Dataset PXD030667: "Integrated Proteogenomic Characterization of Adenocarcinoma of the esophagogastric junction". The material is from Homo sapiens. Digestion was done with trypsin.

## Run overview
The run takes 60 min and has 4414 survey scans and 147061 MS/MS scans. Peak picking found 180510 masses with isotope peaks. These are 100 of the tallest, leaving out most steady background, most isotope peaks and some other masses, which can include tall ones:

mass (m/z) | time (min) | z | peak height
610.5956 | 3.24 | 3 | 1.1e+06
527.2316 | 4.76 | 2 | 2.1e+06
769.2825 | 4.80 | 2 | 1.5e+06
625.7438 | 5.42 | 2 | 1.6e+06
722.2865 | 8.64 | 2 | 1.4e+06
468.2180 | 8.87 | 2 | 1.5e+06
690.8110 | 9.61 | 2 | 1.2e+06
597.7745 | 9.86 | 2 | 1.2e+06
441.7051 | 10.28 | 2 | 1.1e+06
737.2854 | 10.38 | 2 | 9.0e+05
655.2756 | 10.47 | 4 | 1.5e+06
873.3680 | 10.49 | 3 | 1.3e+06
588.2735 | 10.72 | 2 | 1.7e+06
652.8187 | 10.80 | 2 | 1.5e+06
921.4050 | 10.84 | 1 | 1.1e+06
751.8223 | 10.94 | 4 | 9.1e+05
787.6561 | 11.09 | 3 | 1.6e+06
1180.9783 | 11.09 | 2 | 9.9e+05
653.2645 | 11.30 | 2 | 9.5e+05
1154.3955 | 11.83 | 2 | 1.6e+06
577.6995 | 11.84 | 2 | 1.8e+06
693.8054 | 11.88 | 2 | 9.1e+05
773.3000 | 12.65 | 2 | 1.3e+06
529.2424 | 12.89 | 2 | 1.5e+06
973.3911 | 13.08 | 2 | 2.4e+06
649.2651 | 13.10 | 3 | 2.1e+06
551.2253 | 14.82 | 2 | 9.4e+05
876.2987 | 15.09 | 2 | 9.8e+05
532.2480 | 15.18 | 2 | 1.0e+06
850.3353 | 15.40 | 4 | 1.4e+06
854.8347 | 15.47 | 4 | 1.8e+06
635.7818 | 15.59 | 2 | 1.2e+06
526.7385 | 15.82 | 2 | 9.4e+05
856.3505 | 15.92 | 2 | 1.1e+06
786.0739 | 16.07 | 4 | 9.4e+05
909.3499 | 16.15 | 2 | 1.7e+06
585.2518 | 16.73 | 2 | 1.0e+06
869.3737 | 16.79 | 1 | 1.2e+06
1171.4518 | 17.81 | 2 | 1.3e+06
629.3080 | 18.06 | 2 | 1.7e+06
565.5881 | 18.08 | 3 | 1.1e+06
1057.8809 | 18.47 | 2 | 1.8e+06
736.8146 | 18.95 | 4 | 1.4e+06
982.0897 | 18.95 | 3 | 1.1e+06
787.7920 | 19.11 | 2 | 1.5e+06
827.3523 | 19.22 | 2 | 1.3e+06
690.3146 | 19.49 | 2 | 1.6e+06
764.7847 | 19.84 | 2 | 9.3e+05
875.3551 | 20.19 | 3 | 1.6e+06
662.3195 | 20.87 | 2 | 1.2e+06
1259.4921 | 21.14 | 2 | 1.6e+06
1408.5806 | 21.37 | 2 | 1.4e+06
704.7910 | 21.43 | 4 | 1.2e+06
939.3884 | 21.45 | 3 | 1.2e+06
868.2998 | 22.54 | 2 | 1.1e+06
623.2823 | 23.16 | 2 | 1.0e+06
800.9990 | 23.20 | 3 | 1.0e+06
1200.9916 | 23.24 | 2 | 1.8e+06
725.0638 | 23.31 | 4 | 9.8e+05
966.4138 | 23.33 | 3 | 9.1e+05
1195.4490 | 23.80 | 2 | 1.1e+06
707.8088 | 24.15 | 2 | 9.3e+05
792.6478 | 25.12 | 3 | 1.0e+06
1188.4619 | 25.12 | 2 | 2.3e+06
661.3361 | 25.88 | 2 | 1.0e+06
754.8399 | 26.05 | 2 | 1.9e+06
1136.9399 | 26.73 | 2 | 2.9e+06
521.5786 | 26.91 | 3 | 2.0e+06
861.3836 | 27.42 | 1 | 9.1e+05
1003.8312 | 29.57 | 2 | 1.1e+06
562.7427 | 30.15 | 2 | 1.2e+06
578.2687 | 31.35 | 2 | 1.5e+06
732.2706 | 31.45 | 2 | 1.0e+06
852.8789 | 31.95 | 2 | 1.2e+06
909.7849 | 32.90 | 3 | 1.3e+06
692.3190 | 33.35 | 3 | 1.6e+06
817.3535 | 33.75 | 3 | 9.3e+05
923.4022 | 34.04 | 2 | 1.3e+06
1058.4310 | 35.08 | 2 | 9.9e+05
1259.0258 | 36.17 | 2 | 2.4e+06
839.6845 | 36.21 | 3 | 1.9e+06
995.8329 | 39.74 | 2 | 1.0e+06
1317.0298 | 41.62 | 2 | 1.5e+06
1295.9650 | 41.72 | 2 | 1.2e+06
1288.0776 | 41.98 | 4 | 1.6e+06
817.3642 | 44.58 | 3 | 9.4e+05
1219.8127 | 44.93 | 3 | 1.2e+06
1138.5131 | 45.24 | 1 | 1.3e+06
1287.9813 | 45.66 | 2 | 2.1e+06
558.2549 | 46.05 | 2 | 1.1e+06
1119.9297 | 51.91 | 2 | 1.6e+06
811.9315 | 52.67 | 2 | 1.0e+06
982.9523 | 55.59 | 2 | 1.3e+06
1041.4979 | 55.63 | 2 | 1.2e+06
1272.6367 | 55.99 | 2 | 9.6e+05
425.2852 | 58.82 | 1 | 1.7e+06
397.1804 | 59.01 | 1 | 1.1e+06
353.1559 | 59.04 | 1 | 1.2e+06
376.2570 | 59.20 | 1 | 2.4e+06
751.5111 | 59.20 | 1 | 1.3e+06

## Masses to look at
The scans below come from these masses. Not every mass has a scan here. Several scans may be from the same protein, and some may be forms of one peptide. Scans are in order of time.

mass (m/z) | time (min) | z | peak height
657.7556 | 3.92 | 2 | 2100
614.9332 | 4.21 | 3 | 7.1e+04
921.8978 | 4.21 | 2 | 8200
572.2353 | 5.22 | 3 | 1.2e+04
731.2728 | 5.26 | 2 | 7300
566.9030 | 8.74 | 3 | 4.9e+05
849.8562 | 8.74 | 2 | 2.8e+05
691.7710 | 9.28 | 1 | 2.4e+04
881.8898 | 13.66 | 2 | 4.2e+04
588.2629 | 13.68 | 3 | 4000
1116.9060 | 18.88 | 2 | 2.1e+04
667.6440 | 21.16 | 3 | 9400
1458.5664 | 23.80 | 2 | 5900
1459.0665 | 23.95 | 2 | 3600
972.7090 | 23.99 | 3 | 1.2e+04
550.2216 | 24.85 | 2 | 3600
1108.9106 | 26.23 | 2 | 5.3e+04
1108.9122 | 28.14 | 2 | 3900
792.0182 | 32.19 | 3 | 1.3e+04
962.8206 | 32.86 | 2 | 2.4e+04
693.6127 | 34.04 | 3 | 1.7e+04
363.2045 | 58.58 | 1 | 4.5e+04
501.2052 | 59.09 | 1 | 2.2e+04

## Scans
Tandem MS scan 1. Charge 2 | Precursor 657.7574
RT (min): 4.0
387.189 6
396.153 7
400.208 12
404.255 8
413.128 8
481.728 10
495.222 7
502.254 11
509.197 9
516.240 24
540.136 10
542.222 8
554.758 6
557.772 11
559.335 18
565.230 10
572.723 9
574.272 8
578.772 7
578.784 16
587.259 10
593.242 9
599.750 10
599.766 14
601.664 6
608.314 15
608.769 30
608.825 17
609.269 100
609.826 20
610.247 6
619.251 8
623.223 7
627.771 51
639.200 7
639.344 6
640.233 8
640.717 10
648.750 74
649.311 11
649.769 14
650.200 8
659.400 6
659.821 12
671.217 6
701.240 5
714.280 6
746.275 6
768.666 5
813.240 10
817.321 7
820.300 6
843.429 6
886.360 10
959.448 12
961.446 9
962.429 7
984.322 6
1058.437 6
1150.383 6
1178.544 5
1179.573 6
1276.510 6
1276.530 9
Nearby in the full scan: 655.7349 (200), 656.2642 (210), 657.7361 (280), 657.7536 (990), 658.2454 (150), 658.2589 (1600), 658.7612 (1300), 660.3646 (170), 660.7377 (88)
Marked peaks: {"EEK internal": 387.189, "b4-H2O": 413.128, "y10(2+)": 593.242, "parent-H3PO4(2+)": 608.769, "y5-NH3": 609.269, "parent-H2O(2+)": 648.750, "b6-H2O": 671.217, "b7": 817.321, "y8-H3PO4": 843.429, "b8": 984.322, "b10-H2O": 1150.383}
Rank 1: EEDGEEKS[+79.9663]PSK
Reliability: 45%
Close rivals: EEDGEEKSPS[+79.9663]K (prob. 5%)
Localization is not certain.

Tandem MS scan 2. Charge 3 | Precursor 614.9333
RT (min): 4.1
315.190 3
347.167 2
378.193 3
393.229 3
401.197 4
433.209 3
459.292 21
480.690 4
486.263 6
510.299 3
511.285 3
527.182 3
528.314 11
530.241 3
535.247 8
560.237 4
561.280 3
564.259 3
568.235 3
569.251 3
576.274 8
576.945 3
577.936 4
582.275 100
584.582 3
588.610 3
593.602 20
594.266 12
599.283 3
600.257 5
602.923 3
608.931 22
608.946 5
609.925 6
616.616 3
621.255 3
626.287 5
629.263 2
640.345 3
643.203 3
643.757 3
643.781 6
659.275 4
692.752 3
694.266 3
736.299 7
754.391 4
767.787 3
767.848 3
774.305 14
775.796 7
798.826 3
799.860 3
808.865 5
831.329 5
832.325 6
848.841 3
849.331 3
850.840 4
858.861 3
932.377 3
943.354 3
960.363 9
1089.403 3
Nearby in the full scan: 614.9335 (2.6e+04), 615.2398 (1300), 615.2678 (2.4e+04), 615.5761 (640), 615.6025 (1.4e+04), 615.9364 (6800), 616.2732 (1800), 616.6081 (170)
Marked peaks: {"y7-H3PO4(2+)": 393.229, "b3": 401.197, "y7-H2O(2+)": 433.209, "y4": 459.292, "b8(2+)": 480.690, "y9-H3PO4(2+)": 486.263, "y5-H3PO4": 528.314, "b4": 530.241, "y9(2+)": 535.247, "parent-H3PO4(3+)": 582.275, "parent-CH4SO(3+)": 593.602, "b10-H2O(2+)": 600.257, "parent-H2O(3+)": 608.931, "y5": 626.287, "b11-H3PO4(2+)": 643.781, "b5": 659.275, "b11(2+)": 692.752, "y6": 754.391, "b6": 774.305, "b13-H2O(2+)": 775.796, "b14-H3PO4(2+)": 799.860, "b7": 831.329, "b7+i": 832.325, "b14(2+)": 848.841, "a8": 932.377, "b8-NH3": 943.354, "b8": 960.363, "b9": 1089.403}
Rank 1: RPM[+15.9949]EEDGEEKS[+79.9663]PSKK
Reliability: 98%

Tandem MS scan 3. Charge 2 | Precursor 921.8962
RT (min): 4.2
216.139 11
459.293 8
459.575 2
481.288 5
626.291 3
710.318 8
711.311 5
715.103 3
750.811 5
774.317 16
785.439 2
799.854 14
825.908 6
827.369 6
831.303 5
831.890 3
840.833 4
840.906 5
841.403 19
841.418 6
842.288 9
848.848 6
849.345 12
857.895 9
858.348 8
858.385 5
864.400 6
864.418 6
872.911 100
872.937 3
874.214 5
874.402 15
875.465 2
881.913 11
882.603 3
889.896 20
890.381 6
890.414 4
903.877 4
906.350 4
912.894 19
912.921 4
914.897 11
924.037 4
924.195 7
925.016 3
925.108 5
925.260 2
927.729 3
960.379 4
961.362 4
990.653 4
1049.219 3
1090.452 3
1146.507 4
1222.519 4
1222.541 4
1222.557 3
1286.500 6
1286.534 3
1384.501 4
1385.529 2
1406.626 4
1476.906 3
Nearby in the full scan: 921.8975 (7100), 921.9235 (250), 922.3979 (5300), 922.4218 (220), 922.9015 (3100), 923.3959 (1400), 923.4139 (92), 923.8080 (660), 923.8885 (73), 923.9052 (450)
The same neutral mass as scan 2, at another charge and at about the same time. Recurring here: scan 2's b6, b8, b14(2+), y4 and y5.
Marked peaks: {"y4": 459.293, "y5": 626.291, "b6": 774.317, "y7-H3PO4": 785.439, "b14-H3PO4(2+)": 799.854, "b14(2+)": 848.848, "b14(2+)+i": 849.345, "parent-H3PO4(2+)": 872.911, "parent-CH4SO(2+)": 889.896, "parent-H2O(2+)": 912.894, "b8": 960.379, "b11-H3PO4": 1286.534, "b11": 1384.501}
Rank 1: RPM[+15.9949]EEDGEEKS[+79.9663]PSKK
Reliability: 90%

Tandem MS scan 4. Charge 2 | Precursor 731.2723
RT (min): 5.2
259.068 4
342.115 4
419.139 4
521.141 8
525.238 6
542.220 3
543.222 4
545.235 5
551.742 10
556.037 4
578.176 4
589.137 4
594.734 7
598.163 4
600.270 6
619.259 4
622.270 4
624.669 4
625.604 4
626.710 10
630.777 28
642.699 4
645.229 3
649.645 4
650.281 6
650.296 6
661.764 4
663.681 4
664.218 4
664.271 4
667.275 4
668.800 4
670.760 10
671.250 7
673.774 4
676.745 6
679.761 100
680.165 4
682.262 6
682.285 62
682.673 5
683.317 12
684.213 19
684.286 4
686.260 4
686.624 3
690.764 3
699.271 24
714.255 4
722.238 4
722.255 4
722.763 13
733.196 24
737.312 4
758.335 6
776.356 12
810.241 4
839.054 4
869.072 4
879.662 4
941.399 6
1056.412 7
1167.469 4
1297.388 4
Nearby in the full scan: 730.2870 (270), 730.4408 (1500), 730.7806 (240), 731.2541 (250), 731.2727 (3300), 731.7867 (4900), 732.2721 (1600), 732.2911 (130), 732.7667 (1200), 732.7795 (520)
Marked peaks: {"b5": 578.176, "parent-H3PO4(2+)": 682.285, "parent-NH3(2+)": 722.763, "y6-H2O": 737.312, "y8": 941.399, "y9": 1056.412, "y10-H2O": 1167.469}
Rank 1: M[+15.9949]EEDGEEKS[+79.9663]PSK
Reliability: 35%
Close rivals: M[+15.9949]EEDGEEKSPS[+79.9663]K (prob. 10%)
Localization is not certain.

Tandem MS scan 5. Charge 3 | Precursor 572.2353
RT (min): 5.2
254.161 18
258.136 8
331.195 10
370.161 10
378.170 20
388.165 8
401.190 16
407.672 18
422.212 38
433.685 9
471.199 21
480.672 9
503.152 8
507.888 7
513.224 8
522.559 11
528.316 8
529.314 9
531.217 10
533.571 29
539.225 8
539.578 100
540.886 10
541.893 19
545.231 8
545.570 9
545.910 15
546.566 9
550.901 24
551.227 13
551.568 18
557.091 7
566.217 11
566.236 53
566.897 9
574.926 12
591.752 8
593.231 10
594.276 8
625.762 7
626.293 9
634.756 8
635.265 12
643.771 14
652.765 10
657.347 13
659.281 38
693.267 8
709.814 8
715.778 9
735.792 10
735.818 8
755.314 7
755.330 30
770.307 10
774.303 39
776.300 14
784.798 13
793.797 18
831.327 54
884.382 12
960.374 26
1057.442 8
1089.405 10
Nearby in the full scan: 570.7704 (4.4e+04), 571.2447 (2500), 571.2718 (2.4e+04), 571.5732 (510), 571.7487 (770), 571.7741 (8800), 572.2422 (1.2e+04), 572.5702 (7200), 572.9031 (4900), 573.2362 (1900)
Relative to scan 3, the neutral mass is about 128.09 Da lighter. Shared peaks include scan 3's b6 and b8. Moved by the same mass, divided by the ion's charge: scan 3's b14(2+) to 784.798 (b13(2+) here), y4 to 331.195 (y3 here).
Marked peaks: {"b2": 254.161, "y3": 331.195, "y6(2+)": 378.170, "b3": 401.190, "y8-H3PO4(2+)": 422.212, "y7-H2O(2+)": 433.685, "y8(2+)": 471.199, "y5-H3PO4": 528.316, "parent-H3PO4(3+)": 539.578, "parent-CH4SO(3+)": 550.901, "parent-H2O(3+)": 566.236, "y10(2+)": 593.231, "y5": 626.293, "b11-H3PO4(2+)": 643.771, "y6-H3PO4": 657.347, "b5": 659.281, "b13-H3PO4(2+)": 735.818, "y6": 755.330, "b6": 774.303, "b13-NH3(2+)": 776.300, "b13(2+)": 784.798, "b7": 831.327, "y7": 884.382, "b8": 960.374, "b9": 1089.405}
Rank 1: RPM[+15.9949]EEDGEEKS[+79.9663]PSK
Reliability: 95%

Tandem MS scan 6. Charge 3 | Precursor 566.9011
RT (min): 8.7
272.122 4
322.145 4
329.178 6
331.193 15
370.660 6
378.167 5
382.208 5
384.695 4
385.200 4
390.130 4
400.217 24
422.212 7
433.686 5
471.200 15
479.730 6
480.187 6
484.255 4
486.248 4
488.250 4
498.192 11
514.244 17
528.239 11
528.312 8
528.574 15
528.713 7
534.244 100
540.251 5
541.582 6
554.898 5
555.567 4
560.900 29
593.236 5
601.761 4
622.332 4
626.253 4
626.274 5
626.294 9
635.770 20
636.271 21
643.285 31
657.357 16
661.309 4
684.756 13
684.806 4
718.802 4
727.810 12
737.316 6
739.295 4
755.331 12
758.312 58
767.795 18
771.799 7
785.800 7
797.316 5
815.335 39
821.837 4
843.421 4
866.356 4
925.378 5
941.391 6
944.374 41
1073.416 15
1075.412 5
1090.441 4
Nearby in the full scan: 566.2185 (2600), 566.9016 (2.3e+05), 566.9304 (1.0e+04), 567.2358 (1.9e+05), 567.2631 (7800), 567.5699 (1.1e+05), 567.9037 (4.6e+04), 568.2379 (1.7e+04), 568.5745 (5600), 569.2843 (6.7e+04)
Against scan 5, the neutral mass is about 16.00 Da lighter. Shared peaks include that scan's y3, y5, y6, y6(2+), y8(2+) and y10(2+). Moved by the same mass: that scan's b5 to 643.285, b6 to 758.312, b7 to 815.335, b8 to 944.374, b9 to 1073.416.
Marked peaks: {"b5(2+)": 322.145, "y6-H3PO4(2+)": 329.178, "y3": 331.193, "b6-H2O(2+)": 370.660, "y6(2+)": 378.167, "b3": 385.200, "MEE internal": 390.130, "y4-H3PO4": 400.217, "y8-H3PO4(2+)": 422.212, "y7-H2O(2+)": 433.686, "y8(2+)": 471.200, "y9-H3PO4(2+)": 479.730, "y4-H2O": 480.187, "a4": 486.248, "y4": 498.192, "b4": 514.244, "y5-H3PO4": 528.312, "y9(2+)": 528.713, "parent-H3PO4(3+)": 534.244, "parent-H2O(3+)": 560.900, "y10(2+)": 593.236, "b5-NH3": 626.253, "y5": 626.294, "b11-H3PO4(2+)": 635.770, "b11-H3PO4(2+)+i": 636.271, "b5": 643.285, "y6-H3PO4": 657.357, "b11(2+)": 684.756, "b13-H3PO4(2+)": 727.810, "y6-H2O": 737.316, "y6": 755.331, "b6": 758.312, "b13-H2O(2+)": 767.795, "y13(2+)": 771.799, "b7-H2O": 797.316, "b7": 815.335, "y8-H3PO4": 843.421, "y7-H2O": 866.356, "y8": 941.391, "b8": 944.374, "b9": 1073.416}
Rank 1: RPMEEDGEEKS[+79.9663]PSK
Reliability: 99%

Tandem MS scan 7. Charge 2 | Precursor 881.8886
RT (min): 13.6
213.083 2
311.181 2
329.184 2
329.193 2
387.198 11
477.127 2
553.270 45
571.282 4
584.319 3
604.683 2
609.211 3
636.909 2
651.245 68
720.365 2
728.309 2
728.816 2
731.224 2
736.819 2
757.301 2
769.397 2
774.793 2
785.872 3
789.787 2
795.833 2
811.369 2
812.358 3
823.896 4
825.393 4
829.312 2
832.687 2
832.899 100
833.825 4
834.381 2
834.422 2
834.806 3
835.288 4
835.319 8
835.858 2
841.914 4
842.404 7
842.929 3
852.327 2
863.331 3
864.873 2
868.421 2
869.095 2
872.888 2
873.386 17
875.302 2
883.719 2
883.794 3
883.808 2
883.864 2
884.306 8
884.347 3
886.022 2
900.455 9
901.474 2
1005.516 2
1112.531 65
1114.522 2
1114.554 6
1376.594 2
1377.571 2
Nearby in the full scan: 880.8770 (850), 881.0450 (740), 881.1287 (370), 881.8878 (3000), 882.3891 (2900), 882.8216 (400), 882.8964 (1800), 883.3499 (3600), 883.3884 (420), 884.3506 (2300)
Marked peaks: {"b3-H2O": 311.181, "b3": 329.193, "y3": 387.198, "y5-H3PO4": 553.270, "b6": 584.319, "y5": 651.245, "b14-H2O(2+)": 728.309, "b14-NH3(2+)": 728.816, "parent-H3PO4(2+)": 832.899, "y7": 863.331, "parent-H2O(2+)": 872.888, "parent-NH3(2+)": 873.386, "b9": 900.455, "b11": 1112.531, "b13": 1376.594}
Rank 1: ATRPASTSQPDPS[+79.9663]PDR
Reliability: 90%

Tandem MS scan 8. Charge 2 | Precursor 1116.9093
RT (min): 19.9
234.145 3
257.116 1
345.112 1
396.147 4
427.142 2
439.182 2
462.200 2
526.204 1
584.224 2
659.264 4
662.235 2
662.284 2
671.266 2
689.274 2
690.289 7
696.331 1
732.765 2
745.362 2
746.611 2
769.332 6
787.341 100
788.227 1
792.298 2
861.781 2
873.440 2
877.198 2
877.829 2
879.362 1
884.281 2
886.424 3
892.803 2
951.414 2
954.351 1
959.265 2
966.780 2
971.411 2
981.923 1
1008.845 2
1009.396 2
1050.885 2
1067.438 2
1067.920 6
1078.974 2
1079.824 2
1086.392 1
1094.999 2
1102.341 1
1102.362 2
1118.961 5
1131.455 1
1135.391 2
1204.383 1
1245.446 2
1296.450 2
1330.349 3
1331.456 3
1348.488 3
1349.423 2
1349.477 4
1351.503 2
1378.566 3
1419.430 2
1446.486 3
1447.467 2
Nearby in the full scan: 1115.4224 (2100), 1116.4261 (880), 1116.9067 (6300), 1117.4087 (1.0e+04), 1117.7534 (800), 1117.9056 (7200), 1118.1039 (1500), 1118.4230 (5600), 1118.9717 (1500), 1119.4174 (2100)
Marked peaks: {"y2": 234.145, "PPED internal": 439.182, "b7-H2O": 671.266, "b7": 689.274, "y6": 690.289, "y7-H2O": 769.332, "y7": 787.341, "y8": 886.424, "parent-H3PO4(2+)": 1067.920, "y10-NH3": 1131.455, "b13-H3PO4": 1348.488, "b13": 1446.486}
Rank 1: GSSEQAES[+79.9663]DNM[+15.9949]DVPPEDDSK
Reliability: 85%

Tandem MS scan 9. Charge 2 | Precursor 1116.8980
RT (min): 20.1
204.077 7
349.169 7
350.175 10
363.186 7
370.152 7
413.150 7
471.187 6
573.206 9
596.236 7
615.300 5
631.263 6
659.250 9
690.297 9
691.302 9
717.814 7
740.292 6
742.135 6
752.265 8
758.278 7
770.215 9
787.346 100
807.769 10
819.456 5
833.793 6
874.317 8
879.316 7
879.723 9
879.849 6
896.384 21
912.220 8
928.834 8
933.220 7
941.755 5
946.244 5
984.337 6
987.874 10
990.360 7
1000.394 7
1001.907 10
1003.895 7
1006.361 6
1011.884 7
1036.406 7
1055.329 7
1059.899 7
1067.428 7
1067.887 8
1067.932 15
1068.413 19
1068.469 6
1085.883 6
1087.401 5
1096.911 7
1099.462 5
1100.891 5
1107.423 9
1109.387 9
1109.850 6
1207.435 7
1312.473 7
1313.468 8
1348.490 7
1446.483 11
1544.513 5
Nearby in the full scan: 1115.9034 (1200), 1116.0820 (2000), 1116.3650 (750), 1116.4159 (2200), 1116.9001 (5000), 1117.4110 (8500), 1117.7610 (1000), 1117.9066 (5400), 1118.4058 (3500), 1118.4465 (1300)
Marked peaks: {"y3": 349.169, "b5-H2O": 471.187, "y6": 690.297, "y7": 787.346, "parent-H3PO4(2+)": 1067.932, "b13-H3PO4": 1348.490, "b13": 1446.483}
Rank 1: GSSEQAES[+79.9663]DNM[+15.9949]DVPPEDDSK
Reliability: 45%
Close rivals: GSS[+79.9663]EQAESDNM[+15.9949]DVPPEDDSK (prob. 10%)
Localization is not certain.

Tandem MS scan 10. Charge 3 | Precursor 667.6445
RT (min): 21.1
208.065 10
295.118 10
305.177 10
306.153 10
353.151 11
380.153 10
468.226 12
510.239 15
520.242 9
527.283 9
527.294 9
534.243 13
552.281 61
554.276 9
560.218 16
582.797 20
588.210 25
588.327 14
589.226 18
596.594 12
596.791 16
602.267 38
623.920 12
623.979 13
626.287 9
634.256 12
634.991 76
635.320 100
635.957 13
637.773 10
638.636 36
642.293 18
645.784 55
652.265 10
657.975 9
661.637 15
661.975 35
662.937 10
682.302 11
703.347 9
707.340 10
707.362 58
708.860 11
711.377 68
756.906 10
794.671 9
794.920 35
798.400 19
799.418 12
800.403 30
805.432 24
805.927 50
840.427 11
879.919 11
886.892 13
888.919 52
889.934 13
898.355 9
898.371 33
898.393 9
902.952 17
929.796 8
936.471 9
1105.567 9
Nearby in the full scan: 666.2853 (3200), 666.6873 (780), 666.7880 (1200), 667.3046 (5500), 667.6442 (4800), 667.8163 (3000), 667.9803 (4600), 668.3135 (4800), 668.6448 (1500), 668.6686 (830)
Marked peaks: {"PAH internal": 306.153, "y5": 527.294, "y11(2+)": 552.281, "a5": 560.218, "b5": 588.210, "b13-H3PO4(2+)": 596.791, "b12(2+)": 602.267, "parent-H3PO4(3+)": 634.991, "parent-H3PO4(3+)+i": 635.320, "y19(3+)": 638.636, "b13(2+)": 645.784, "parent-H2O(3+)": 661.637, "parent-NH3(3+)": 661.975, "y15(2+)": 707.362, "y7": 711.377, "y16(2+)": 756.906, "y8": 798.400, "b9-H3PO4": 800.403, "y17(2+)": 805.432, "y18-H2O(2+)": 879.919, "y18(2+)": 888.919, "b9": 898.393, "b12-H3PO4": 1105.567}
Rank 1: SHS[+79.9663]PVPAAAPAHSPSPASPR
Reliability: 65%
Close rivals: S[+79.9663]HSPVPAAAPAHSPSPASPR (prob. 20%)
Localization is not certain.

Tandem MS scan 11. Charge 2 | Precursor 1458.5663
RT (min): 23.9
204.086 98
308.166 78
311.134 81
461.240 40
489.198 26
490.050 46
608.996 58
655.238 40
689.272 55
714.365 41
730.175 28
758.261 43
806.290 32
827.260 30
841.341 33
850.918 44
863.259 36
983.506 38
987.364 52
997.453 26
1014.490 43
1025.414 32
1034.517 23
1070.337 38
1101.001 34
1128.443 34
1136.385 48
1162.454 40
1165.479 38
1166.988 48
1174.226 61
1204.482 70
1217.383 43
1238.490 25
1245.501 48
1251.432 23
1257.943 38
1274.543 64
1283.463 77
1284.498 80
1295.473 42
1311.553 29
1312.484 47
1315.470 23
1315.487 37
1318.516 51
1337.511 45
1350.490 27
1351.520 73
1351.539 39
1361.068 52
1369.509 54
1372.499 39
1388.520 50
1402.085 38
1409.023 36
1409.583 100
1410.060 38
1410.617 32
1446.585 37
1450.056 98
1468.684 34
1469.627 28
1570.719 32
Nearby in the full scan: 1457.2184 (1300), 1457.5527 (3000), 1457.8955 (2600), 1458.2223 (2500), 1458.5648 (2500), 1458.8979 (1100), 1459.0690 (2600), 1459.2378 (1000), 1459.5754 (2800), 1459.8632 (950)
Marked peaks: {"y4": 461.240, "b5": 489.198, "b7": 689.272, "b10-H2O": 987.364, "y10": 1128.443, "b11": 1136.385, "y22-H3PO4(2+)": 1165.479, "b12": 1251.432, "y12-H3PO4": 1274.543, "b25-H2O(2+)": 1312.484, "b13": 1350.490, "y12": 1372.499, "parent-H3PO4(2+)": 1409.583, "parent-NH3(2+)": 1450.056, "y14-H3PO4": 1468.684}
Rank 1: GSSEQAESDNMDVPPEDDS[+79.9663]KEGAGEQK
Reliability: 90%

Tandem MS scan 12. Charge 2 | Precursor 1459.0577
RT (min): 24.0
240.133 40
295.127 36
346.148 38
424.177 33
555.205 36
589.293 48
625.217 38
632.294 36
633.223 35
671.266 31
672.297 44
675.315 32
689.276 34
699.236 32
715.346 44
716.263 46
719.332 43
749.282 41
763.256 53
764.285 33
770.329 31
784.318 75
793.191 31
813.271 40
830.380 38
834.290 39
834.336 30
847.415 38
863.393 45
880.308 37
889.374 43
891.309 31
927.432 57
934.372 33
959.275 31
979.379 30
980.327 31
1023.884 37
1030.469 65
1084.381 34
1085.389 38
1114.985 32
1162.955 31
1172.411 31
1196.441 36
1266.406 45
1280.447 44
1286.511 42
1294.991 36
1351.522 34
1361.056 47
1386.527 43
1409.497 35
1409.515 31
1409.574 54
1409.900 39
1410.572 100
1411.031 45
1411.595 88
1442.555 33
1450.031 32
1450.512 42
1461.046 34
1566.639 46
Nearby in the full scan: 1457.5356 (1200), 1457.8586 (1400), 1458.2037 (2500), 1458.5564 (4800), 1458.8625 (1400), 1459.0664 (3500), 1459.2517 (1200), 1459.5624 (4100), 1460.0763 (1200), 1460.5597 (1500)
Marked peaks: {"y6": 589.293, "b7-H2O": 671.266, "b7": 689.276, "y10-H3PO4": 1030.469, "y25(2+)": 1386.527, "parent-H3PO4(2+)": 1409.574, "parent-NH3(2+)": 1450.031, "y14": 1566.639}
Rank 1: GSSEQAESDNMDVPPEDDS[+79.9663]KEGAGEQK via the M+1 peak
Reliability: 45%
Close rivals: GSSEQAESDN[+0.9840]MDVPPEDDS[+79.9663]KEGAGEQK (prob. 15%)
The 1 Da shift has two readings: isotope or deamidation.

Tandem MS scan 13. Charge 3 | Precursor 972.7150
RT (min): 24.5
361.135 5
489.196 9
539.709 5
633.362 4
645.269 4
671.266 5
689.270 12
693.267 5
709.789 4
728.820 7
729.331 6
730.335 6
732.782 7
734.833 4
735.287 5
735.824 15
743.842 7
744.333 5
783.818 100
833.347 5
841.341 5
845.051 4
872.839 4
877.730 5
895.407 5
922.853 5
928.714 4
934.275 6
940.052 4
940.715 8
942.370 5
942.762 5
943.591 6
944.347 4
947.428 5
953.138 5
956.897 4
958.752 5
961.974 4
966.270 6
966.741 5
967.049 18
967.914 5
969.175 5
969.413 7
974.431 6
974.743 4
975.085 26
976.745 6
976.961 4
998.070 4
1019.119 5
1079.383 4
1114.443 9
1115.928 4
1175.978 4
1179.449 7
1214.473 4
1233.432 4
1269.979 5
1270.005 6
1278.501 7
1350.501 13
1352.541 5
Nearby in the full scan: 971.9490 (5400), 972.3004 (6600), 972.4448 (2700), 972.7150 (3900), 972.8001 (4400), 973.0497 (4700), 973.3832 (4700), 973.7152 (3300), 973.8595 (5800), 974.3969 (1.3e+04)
Same neutral mass as scan 11, in a different charge state. The peaks in common include scan 11's b5, b7 and b13.
Marked peaks: {"b4": 361.135, "b5": 489.196, "b7-H2O": 671.266, "b7": 689.270, "y14-H3PO4(2+)": 734.833, "y13(2+)": 735.287, "y14(2+)": 783.818, "y15(2+)": 833.347, "parent-H3PO4(3+)": 940.052, "parent-NH3(3+)": 967.049, "y20(2+)": 1114.443, "b23-H3PO4(2+)": 1179.449, "y22(2+)": 1214.473, "b12-H2O": 1233.432, "y23-NH3(2+)": 1270.005, "y23(2+)": 1278.501, "b13": 1350.501}
Rank 1: GSSEQAESDNMDVPPEDDS[+79.9663]KEGAGEQK
Reliability: 90%

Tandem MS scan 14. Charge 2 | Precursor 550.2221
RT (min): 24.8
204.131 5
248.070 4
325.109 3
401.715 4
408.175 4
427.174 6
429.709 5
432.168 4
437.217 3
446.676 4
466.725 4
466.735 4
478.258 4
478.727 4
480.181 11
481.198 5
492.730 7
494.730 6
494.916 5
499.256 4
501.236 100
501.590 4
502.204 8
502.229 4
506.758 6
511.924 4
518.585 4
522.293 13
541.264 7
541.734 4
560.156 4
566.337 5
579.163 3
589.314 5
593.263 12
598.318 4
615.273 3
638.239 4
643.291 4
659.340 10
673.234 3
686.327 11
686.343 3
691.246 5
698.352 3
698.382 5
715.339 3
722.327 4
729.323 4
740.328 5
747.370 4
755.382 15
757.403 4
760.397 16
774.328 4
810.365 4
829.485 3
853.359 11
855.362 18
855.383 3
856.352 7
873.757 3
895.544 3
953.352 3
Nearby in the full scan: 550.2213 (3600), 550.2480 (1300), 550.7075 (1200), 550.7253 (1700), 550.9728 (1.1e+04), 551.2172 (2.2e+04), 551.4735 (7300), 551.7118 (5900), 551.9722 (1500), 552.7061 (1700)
Marked peaks: {"y7-NH3(2+)": 429.709, "y8(2+)": 466.725, "b5-H3PO4": 480.181, "parent-H3PO4(2+)": 501.236, "y4": 522.293, "b5-H2O": 560.156, "b6-H3PO4": 593.263, "y5": 659.340, "b6-H2O": 673.234, "b6": 691.246, "b7-H3PO4": 740.328, "y6": 760.397, "b8-H3PO4": 855.362, "b8": 953.352}
Rank 1: S[+79.9663]GDTHLFDK
Reliability: 99%

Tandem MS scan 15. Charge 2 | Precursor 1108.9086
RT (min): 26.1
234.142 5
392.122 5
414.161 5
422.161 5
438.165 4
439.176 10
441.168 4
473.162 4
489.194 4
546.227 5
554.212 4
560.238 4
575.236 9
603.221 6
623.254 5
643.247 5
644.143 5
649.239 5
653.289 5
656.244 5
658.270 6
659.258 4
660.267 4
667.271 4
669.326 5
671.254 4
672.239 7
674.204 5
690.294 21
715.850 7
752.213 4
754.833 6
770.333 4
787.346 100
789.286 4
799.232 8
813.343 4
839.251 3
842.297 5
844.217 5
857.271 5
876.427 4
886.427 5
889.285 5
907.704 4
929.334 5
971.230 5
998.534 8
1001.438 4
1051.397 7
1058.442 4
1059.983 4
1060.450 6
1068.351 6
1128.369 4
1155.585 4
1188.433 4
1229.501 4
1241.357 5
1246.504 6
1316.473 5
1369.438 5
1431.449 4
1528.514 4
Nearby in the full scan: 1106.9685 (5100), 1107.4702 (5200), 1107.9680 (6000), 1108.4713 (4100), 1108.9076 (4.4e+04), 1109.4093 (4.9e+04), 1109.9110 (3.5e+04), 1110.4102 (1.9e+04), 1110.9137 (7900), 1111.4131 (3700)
Relative to scan 8, the neutral mass is about 16.00 Da lighter. The peaks in common include scan 8's y2, y6, y7 and y8.
Marked peaks: {"y2": 234.142, "b5": 489.194, "PPEDD internal": 554.212, "b6": 560.238, "y5-H2O": 575.236, "b7-H2O": 671.254, "b7-NH3": 672.239, "y6": 690.294, "y7-NH3": 770.333, "y7": 787.346, "b8-NH3": 839.251, "y8": 886.427, "y9": 1001.438, "y11-NH3": 1229.501, "y11": 1246.504}
Rank 1: GSSEQAES[+79.9663]DNMDVPPEDDSK
Reliability: 90%

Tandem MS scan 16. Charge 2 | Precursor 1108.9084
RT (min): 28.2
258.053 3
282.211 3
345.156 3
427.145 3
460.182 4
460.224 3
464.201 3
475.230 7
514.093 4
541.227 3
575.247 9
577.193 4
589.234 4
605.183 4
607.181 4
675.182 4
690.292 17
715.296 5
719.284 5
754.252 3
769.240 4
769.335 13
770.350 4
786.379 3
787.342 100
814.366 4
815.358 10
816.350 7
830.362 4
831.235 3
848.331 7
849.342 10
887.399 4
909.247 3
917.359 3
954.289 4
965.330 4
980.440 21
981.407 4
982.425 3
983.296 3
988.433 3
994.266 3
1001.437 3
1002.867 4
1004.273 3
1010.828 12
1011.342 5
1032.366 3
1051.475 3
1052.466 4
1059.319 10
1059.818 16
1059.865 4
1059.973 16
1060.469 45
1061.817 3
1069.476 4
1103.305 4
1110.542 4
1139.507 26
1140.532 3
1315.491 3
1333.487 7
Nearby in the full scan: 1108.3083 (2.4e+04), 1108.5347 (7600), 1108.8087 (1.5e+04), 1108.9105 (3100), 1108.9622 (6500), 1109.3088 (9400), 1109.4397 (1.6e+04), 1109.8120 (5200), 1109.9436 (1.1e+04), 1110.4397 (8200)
Marked peaks: {"NMDV internal": 460.182, "y4": 464.201, "y6": 690.292, "y7-H2O": 769.335, "y7": 787.342, "b9-NH3": 954.289, "y9": 1001.437}
Rank 1: GSSEQAES[+79.9663]DNMDVPPEDDSK
Reliability: 35%
Close rivals: GSS[+79.9663]EQAESDNMDVPPEDDSK (prob. 20%)
Localization is not certain.

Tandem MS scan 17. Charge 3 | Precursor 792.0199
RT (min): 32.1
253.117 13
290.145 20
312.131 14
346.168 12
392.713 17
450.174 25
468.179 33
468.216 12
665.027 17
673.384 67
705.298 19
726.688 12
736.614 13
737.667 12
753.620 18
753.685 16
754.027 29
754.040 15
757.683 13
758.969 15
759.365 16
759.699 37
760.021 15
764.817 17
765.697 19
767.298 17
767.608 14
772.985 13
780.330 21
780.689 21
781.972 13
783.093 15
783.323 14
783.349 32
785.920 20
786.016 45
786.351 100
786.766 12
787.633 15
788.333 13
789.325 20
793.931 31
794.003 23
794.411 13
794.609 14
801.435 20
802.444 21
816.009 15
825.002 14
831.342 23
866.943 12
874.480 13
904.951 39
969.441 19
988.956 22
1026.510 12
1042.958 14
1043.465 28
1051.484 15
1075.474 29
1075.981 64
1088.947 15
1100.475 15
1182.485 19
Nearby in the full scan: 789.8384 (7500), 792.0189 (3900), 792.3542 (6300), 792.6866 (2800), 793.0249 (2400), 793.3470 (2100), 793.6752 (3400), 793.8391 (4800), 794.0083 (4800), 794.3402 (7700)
Marked peaks: {"y2": 290.145, "b3": 312.131, "b5-H3PO4": 468.179, "parent-H3PO4(3+)": 759.365, "parent-H3PO4(3+)+i": 759.699, "b8-H3PO4": 780.330, "parent-H2O(3+)": 786.016, "parent-NH3(3+)": 786.351, "y15(2+)": 904.951, "b17-H2O(2+)": 969.441, "b18(2+)": 1042.958, "b18(2+)+i": 1043.465, "b19-H3PO4(2+)": 1051.484, "y18(2+)": 1075.474, "y18(2+)+i": 1075.981, "b19(2+)": 1100.475}
Rank 1: SHSSS[+79.9663]PQSVLWNRPQPSEDR
Reliability: 70%
Close rivals: SHSS[+79.9663]SPQSVLWNRPQPSEDR (prob. 10%)
Localization is not certain.

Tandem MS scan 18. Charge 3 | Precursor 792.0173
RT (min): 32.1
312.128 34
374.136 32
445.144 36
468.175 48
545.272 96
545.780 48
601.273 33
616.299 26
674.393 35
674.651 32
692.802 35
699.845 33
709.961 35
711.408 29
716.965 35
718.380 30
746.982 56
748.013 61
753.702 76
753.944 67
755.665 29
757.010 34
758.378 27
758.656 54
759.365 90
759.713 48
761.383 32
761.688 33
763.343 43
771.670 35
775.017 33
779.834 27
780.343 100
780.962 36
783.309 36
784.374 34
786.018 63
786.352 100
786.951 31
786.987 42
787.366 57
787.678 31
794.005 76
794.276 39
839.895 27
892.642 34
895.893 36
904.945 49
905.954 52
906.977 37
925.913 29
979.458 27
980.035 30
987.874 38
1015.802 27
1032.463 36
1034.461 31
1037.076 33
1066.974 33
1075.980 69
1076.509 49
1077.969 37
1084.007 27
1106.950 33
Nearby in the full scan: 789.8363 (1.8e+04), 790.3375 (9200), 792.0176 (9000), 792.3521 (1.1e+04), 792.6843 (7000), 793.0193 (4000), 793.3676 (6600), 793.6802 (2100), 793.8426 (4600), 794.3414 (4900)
Marked peaks: {"b5-H3PO4": 468.175, "parent-H3PO4(3+)": 759.365, "parent-H2O(3+)": 786.018, "parent-NH3(3+)": 786.352, "y15(2+)": 904.945, "b16-H2O(2+)": 925.913, "b18-NH3(2+)": 1034.461}
Rank 1: S[+79.9663]HSSSPQSVLWNRPQPSEDR
Reliability: 25%
Close rivals: SHSSS[+79.9663]PQSVLWNRPQPSEDR (prob. 20%); SHSS[+79.9663]SPQSVLWNRPQPSEDR (prob. 5%); IPRPSMSQGC[+57.0215]SRDTS[+79.9663]RESSR (prob. 5%)

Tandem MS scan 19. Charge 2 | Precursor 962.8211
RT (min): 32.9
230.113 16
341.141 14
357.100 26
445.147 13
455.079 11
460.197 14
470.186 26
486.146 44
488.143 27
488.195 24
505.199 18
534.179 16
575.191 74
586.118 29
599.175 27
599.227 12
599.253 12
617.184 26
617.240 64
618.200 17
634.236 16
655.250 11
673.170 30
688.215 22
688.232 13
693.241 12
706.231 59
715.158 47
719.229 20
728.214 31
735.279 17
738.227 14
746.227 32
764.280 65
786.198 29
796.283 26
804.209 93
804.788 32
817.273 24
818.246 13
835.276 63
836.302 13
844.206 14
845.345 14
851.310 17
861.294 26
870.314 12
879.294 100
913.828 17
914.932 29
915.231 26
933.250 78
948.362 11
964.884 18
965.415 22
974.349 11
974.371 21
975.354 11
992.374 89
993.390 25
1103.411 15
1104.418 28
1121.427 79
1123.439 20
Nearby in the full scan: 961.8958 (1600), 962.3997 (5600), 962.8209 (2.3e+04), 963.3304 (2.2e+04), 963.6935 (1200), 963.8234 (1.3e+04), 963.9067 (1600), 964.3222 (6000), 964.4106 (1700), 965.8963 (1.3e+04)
Marked peaks: {"a3": 230.113, "b4-H2O": 341.141, "DS[+79.9663]GD internal": 455.079, "b5-H2O": 470.186, "b5": 488.195, "y6-H3PO4": 575.191, "b6-H2O": 599.227, "b6": 617.240, "y6": 673.170, "y7-H3PO4": 706.231, "b7": 764.280, "y7-H2O": 786.198, "y7": 804.209, "y8-H3PO4": 835.276, "a8": 851.310, "b8-H2O": 861.294, "b8": 879.294, "parent-H3PO4(2+)": 913.828, "y8-H2O": 915.231, "y8": 933.250, "y9-H3PO4": 948.362, "b9-H2O": 974.371, "b9": 992.374, "b10-H2O": 1103.411, "b10": 1121.427}
Rank 1: AADTEEM[+15.9949]DIEMDS[+79.9663]GDEA
Reliability: 90%

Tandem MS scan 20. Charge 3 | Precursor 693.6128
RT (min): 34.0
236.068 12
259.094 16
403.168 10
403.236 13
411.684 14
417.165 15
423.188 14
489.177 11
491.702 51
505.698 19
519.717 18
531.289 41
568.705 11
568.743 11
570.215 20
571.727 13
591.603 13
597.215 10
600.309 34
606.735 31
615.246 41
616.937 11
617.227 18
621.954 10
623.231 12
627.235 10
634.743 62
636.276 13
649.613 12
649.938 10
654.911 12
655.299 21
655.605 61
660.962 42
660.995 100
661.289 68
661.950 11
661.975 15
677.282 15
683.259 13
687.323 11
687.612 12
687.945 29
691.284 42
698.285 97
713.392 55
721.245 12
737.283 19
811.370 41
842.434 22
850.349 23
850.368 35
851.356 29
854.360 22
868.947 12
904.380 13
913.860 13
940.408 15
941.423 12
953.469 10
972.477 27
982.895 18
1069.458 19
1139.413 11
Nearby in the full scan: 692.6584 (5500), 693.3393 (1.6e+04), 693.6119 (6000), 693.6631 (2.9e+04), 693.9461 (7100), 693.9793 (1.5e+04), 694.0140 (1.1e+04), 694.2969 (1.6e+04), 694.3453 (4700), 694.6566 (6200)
Marked peaks: {"EE internal": 259.094, "y3": 403.236, "b8-NH3(2+)": 417.165, "b9(2+)": 505.698, "y4": 531.289, "b10(2+)": 570.215, "y5-H3PO4": 600.309, "y9-NH3(2+)": 606.735, "y9(2+)": 615.246, "b5": 623.231, "b11(2+)": 634.743, "y16(3+)": 655.605, "parent-H3PO4(3+)": 660.962, "parent-H2O(3+)": 687.612, "parent-NH3(3+)": 687.945, "b12(2+)": 691.284, "y5": 698.285, "y6-H3PO4": 713.392, "b7": 737.283, "y6": 811.370, "y7-H3PO4": 842.434, "b8": 850.368, "y14(2+)": 854.360, "y7": 940.408, "y16(2+)": 982.895, "y8": 1069.458, "b10": 1139.413}
Rank 1: NPC[+57.0215]HNGGLC[+57.0215]EEIS[+79.9663]QEVR
Reliability: 99%

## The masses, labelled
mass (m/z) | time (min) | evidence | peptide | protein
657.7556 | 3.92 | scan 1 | EEDGEEKS[+79.9663]PSK (only a guess) | ILF3, if the peptide is right
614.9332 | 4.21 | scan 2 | RPM[+15.9949]EEDGEEKS[+79.9663]PSKK | ILF3
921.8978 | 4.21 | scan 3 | RPM[+15.9949]EEDGEEKS[+79.9663]PSKK | ILF3
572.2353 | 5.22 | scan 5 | RPM[+15.9949]EEDGEEKS[+79.9663]PSK | ILF3
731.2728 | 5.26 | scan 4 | M[+15.9949]EEDGEEKS[+79.9663]PSK (only a guess) | ILF3, if the peptide is right
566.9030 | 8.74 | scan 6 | RPMEEDGEEKS[+79.9663]PSK | ILF3
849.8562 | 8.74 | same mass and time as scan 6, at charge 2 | RPMEEDGEEKS[+79.9663]PSK | ILF3
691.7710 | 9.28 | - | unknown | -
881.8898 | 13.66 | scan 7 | ATRPASTSQPDPS[+79.9663]PDR | BCL3
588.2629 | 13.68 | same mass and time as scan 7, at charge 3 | ATRPASTSQPDPS[+79.9663]PDR | BCL3
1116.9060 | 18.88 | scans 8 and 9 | GSSEQAES[+79.9663]DNM[+15.9949]DVPPEDDSK | ILF3
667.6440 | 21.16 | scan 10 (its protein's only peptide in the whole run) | SHS[+79.9663]PVPAAAPAHSPSPASPR (site uncertain) | KIF26B (rests on one peptide)
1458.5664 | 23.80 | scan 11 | GSSEQAESDNMDVPPEDDS[+79.9663]KEGAGEQK | ILF3
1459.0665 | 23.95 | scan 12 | GSSEQAESDNMDVPPEDDS[+79.9663]KEGAGEQK via the M+1 peak (only a guess) | ILF3, if the peptide is right
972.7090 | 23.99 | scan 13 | GSSEQAESDNMDVPPEDDS[+79.9663]KEGAGEQK | ILF3
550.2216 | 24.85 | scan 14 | S[+79.9663]GDTHLFDK | MTMR14
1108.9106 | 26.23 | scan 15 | GSSEQAES[+79.9663]DNMDVPPEDDSK | ILF3
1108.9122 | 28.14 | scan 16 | GSSEQAES[+79.9663]DNMDVPPEDDSK (only a guess) | ILF3, if the peptide is right
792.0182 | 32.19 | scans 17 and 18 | SHSSS[+79.9663]PQSVLWNRPQPSEDR (site uncertain) | MTMR14
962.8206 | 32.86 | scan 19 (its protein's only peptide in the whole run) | AADTEEM[+15.9949]DIEMDS[+79.9663]GDEA | MBD2 (rests on one peptide)
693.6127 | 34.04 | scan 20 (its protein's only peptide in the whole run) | NPC[+57.0215]HNGGLC[+57.0215]EEIS[+79.9663]QEVR | MFGE8 (rests on one peptide)
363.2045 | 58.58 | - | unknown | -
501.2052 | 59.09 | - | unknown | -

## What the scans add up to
- Scans 2, 3, 5, 6, 8, 11, 13 and 15: 4 peptides of Interleukin enhancer-binding factor 3 (ILF3, Q12906). These scans cover residues 55-81 and 372-386 of its 894 residues. Scans 1, 4, 9, 12 and 16 may belong here too.
- Scans 14 and 17: 2 peptides of Phosphatidylinositol-3,5-bisphosphate 3-phosphatase MTMR14 (MTMR14, Q8NCE2). These scans cover residues 186-194 and 481-500 of its 650 residues. Scan 18 may belong here too.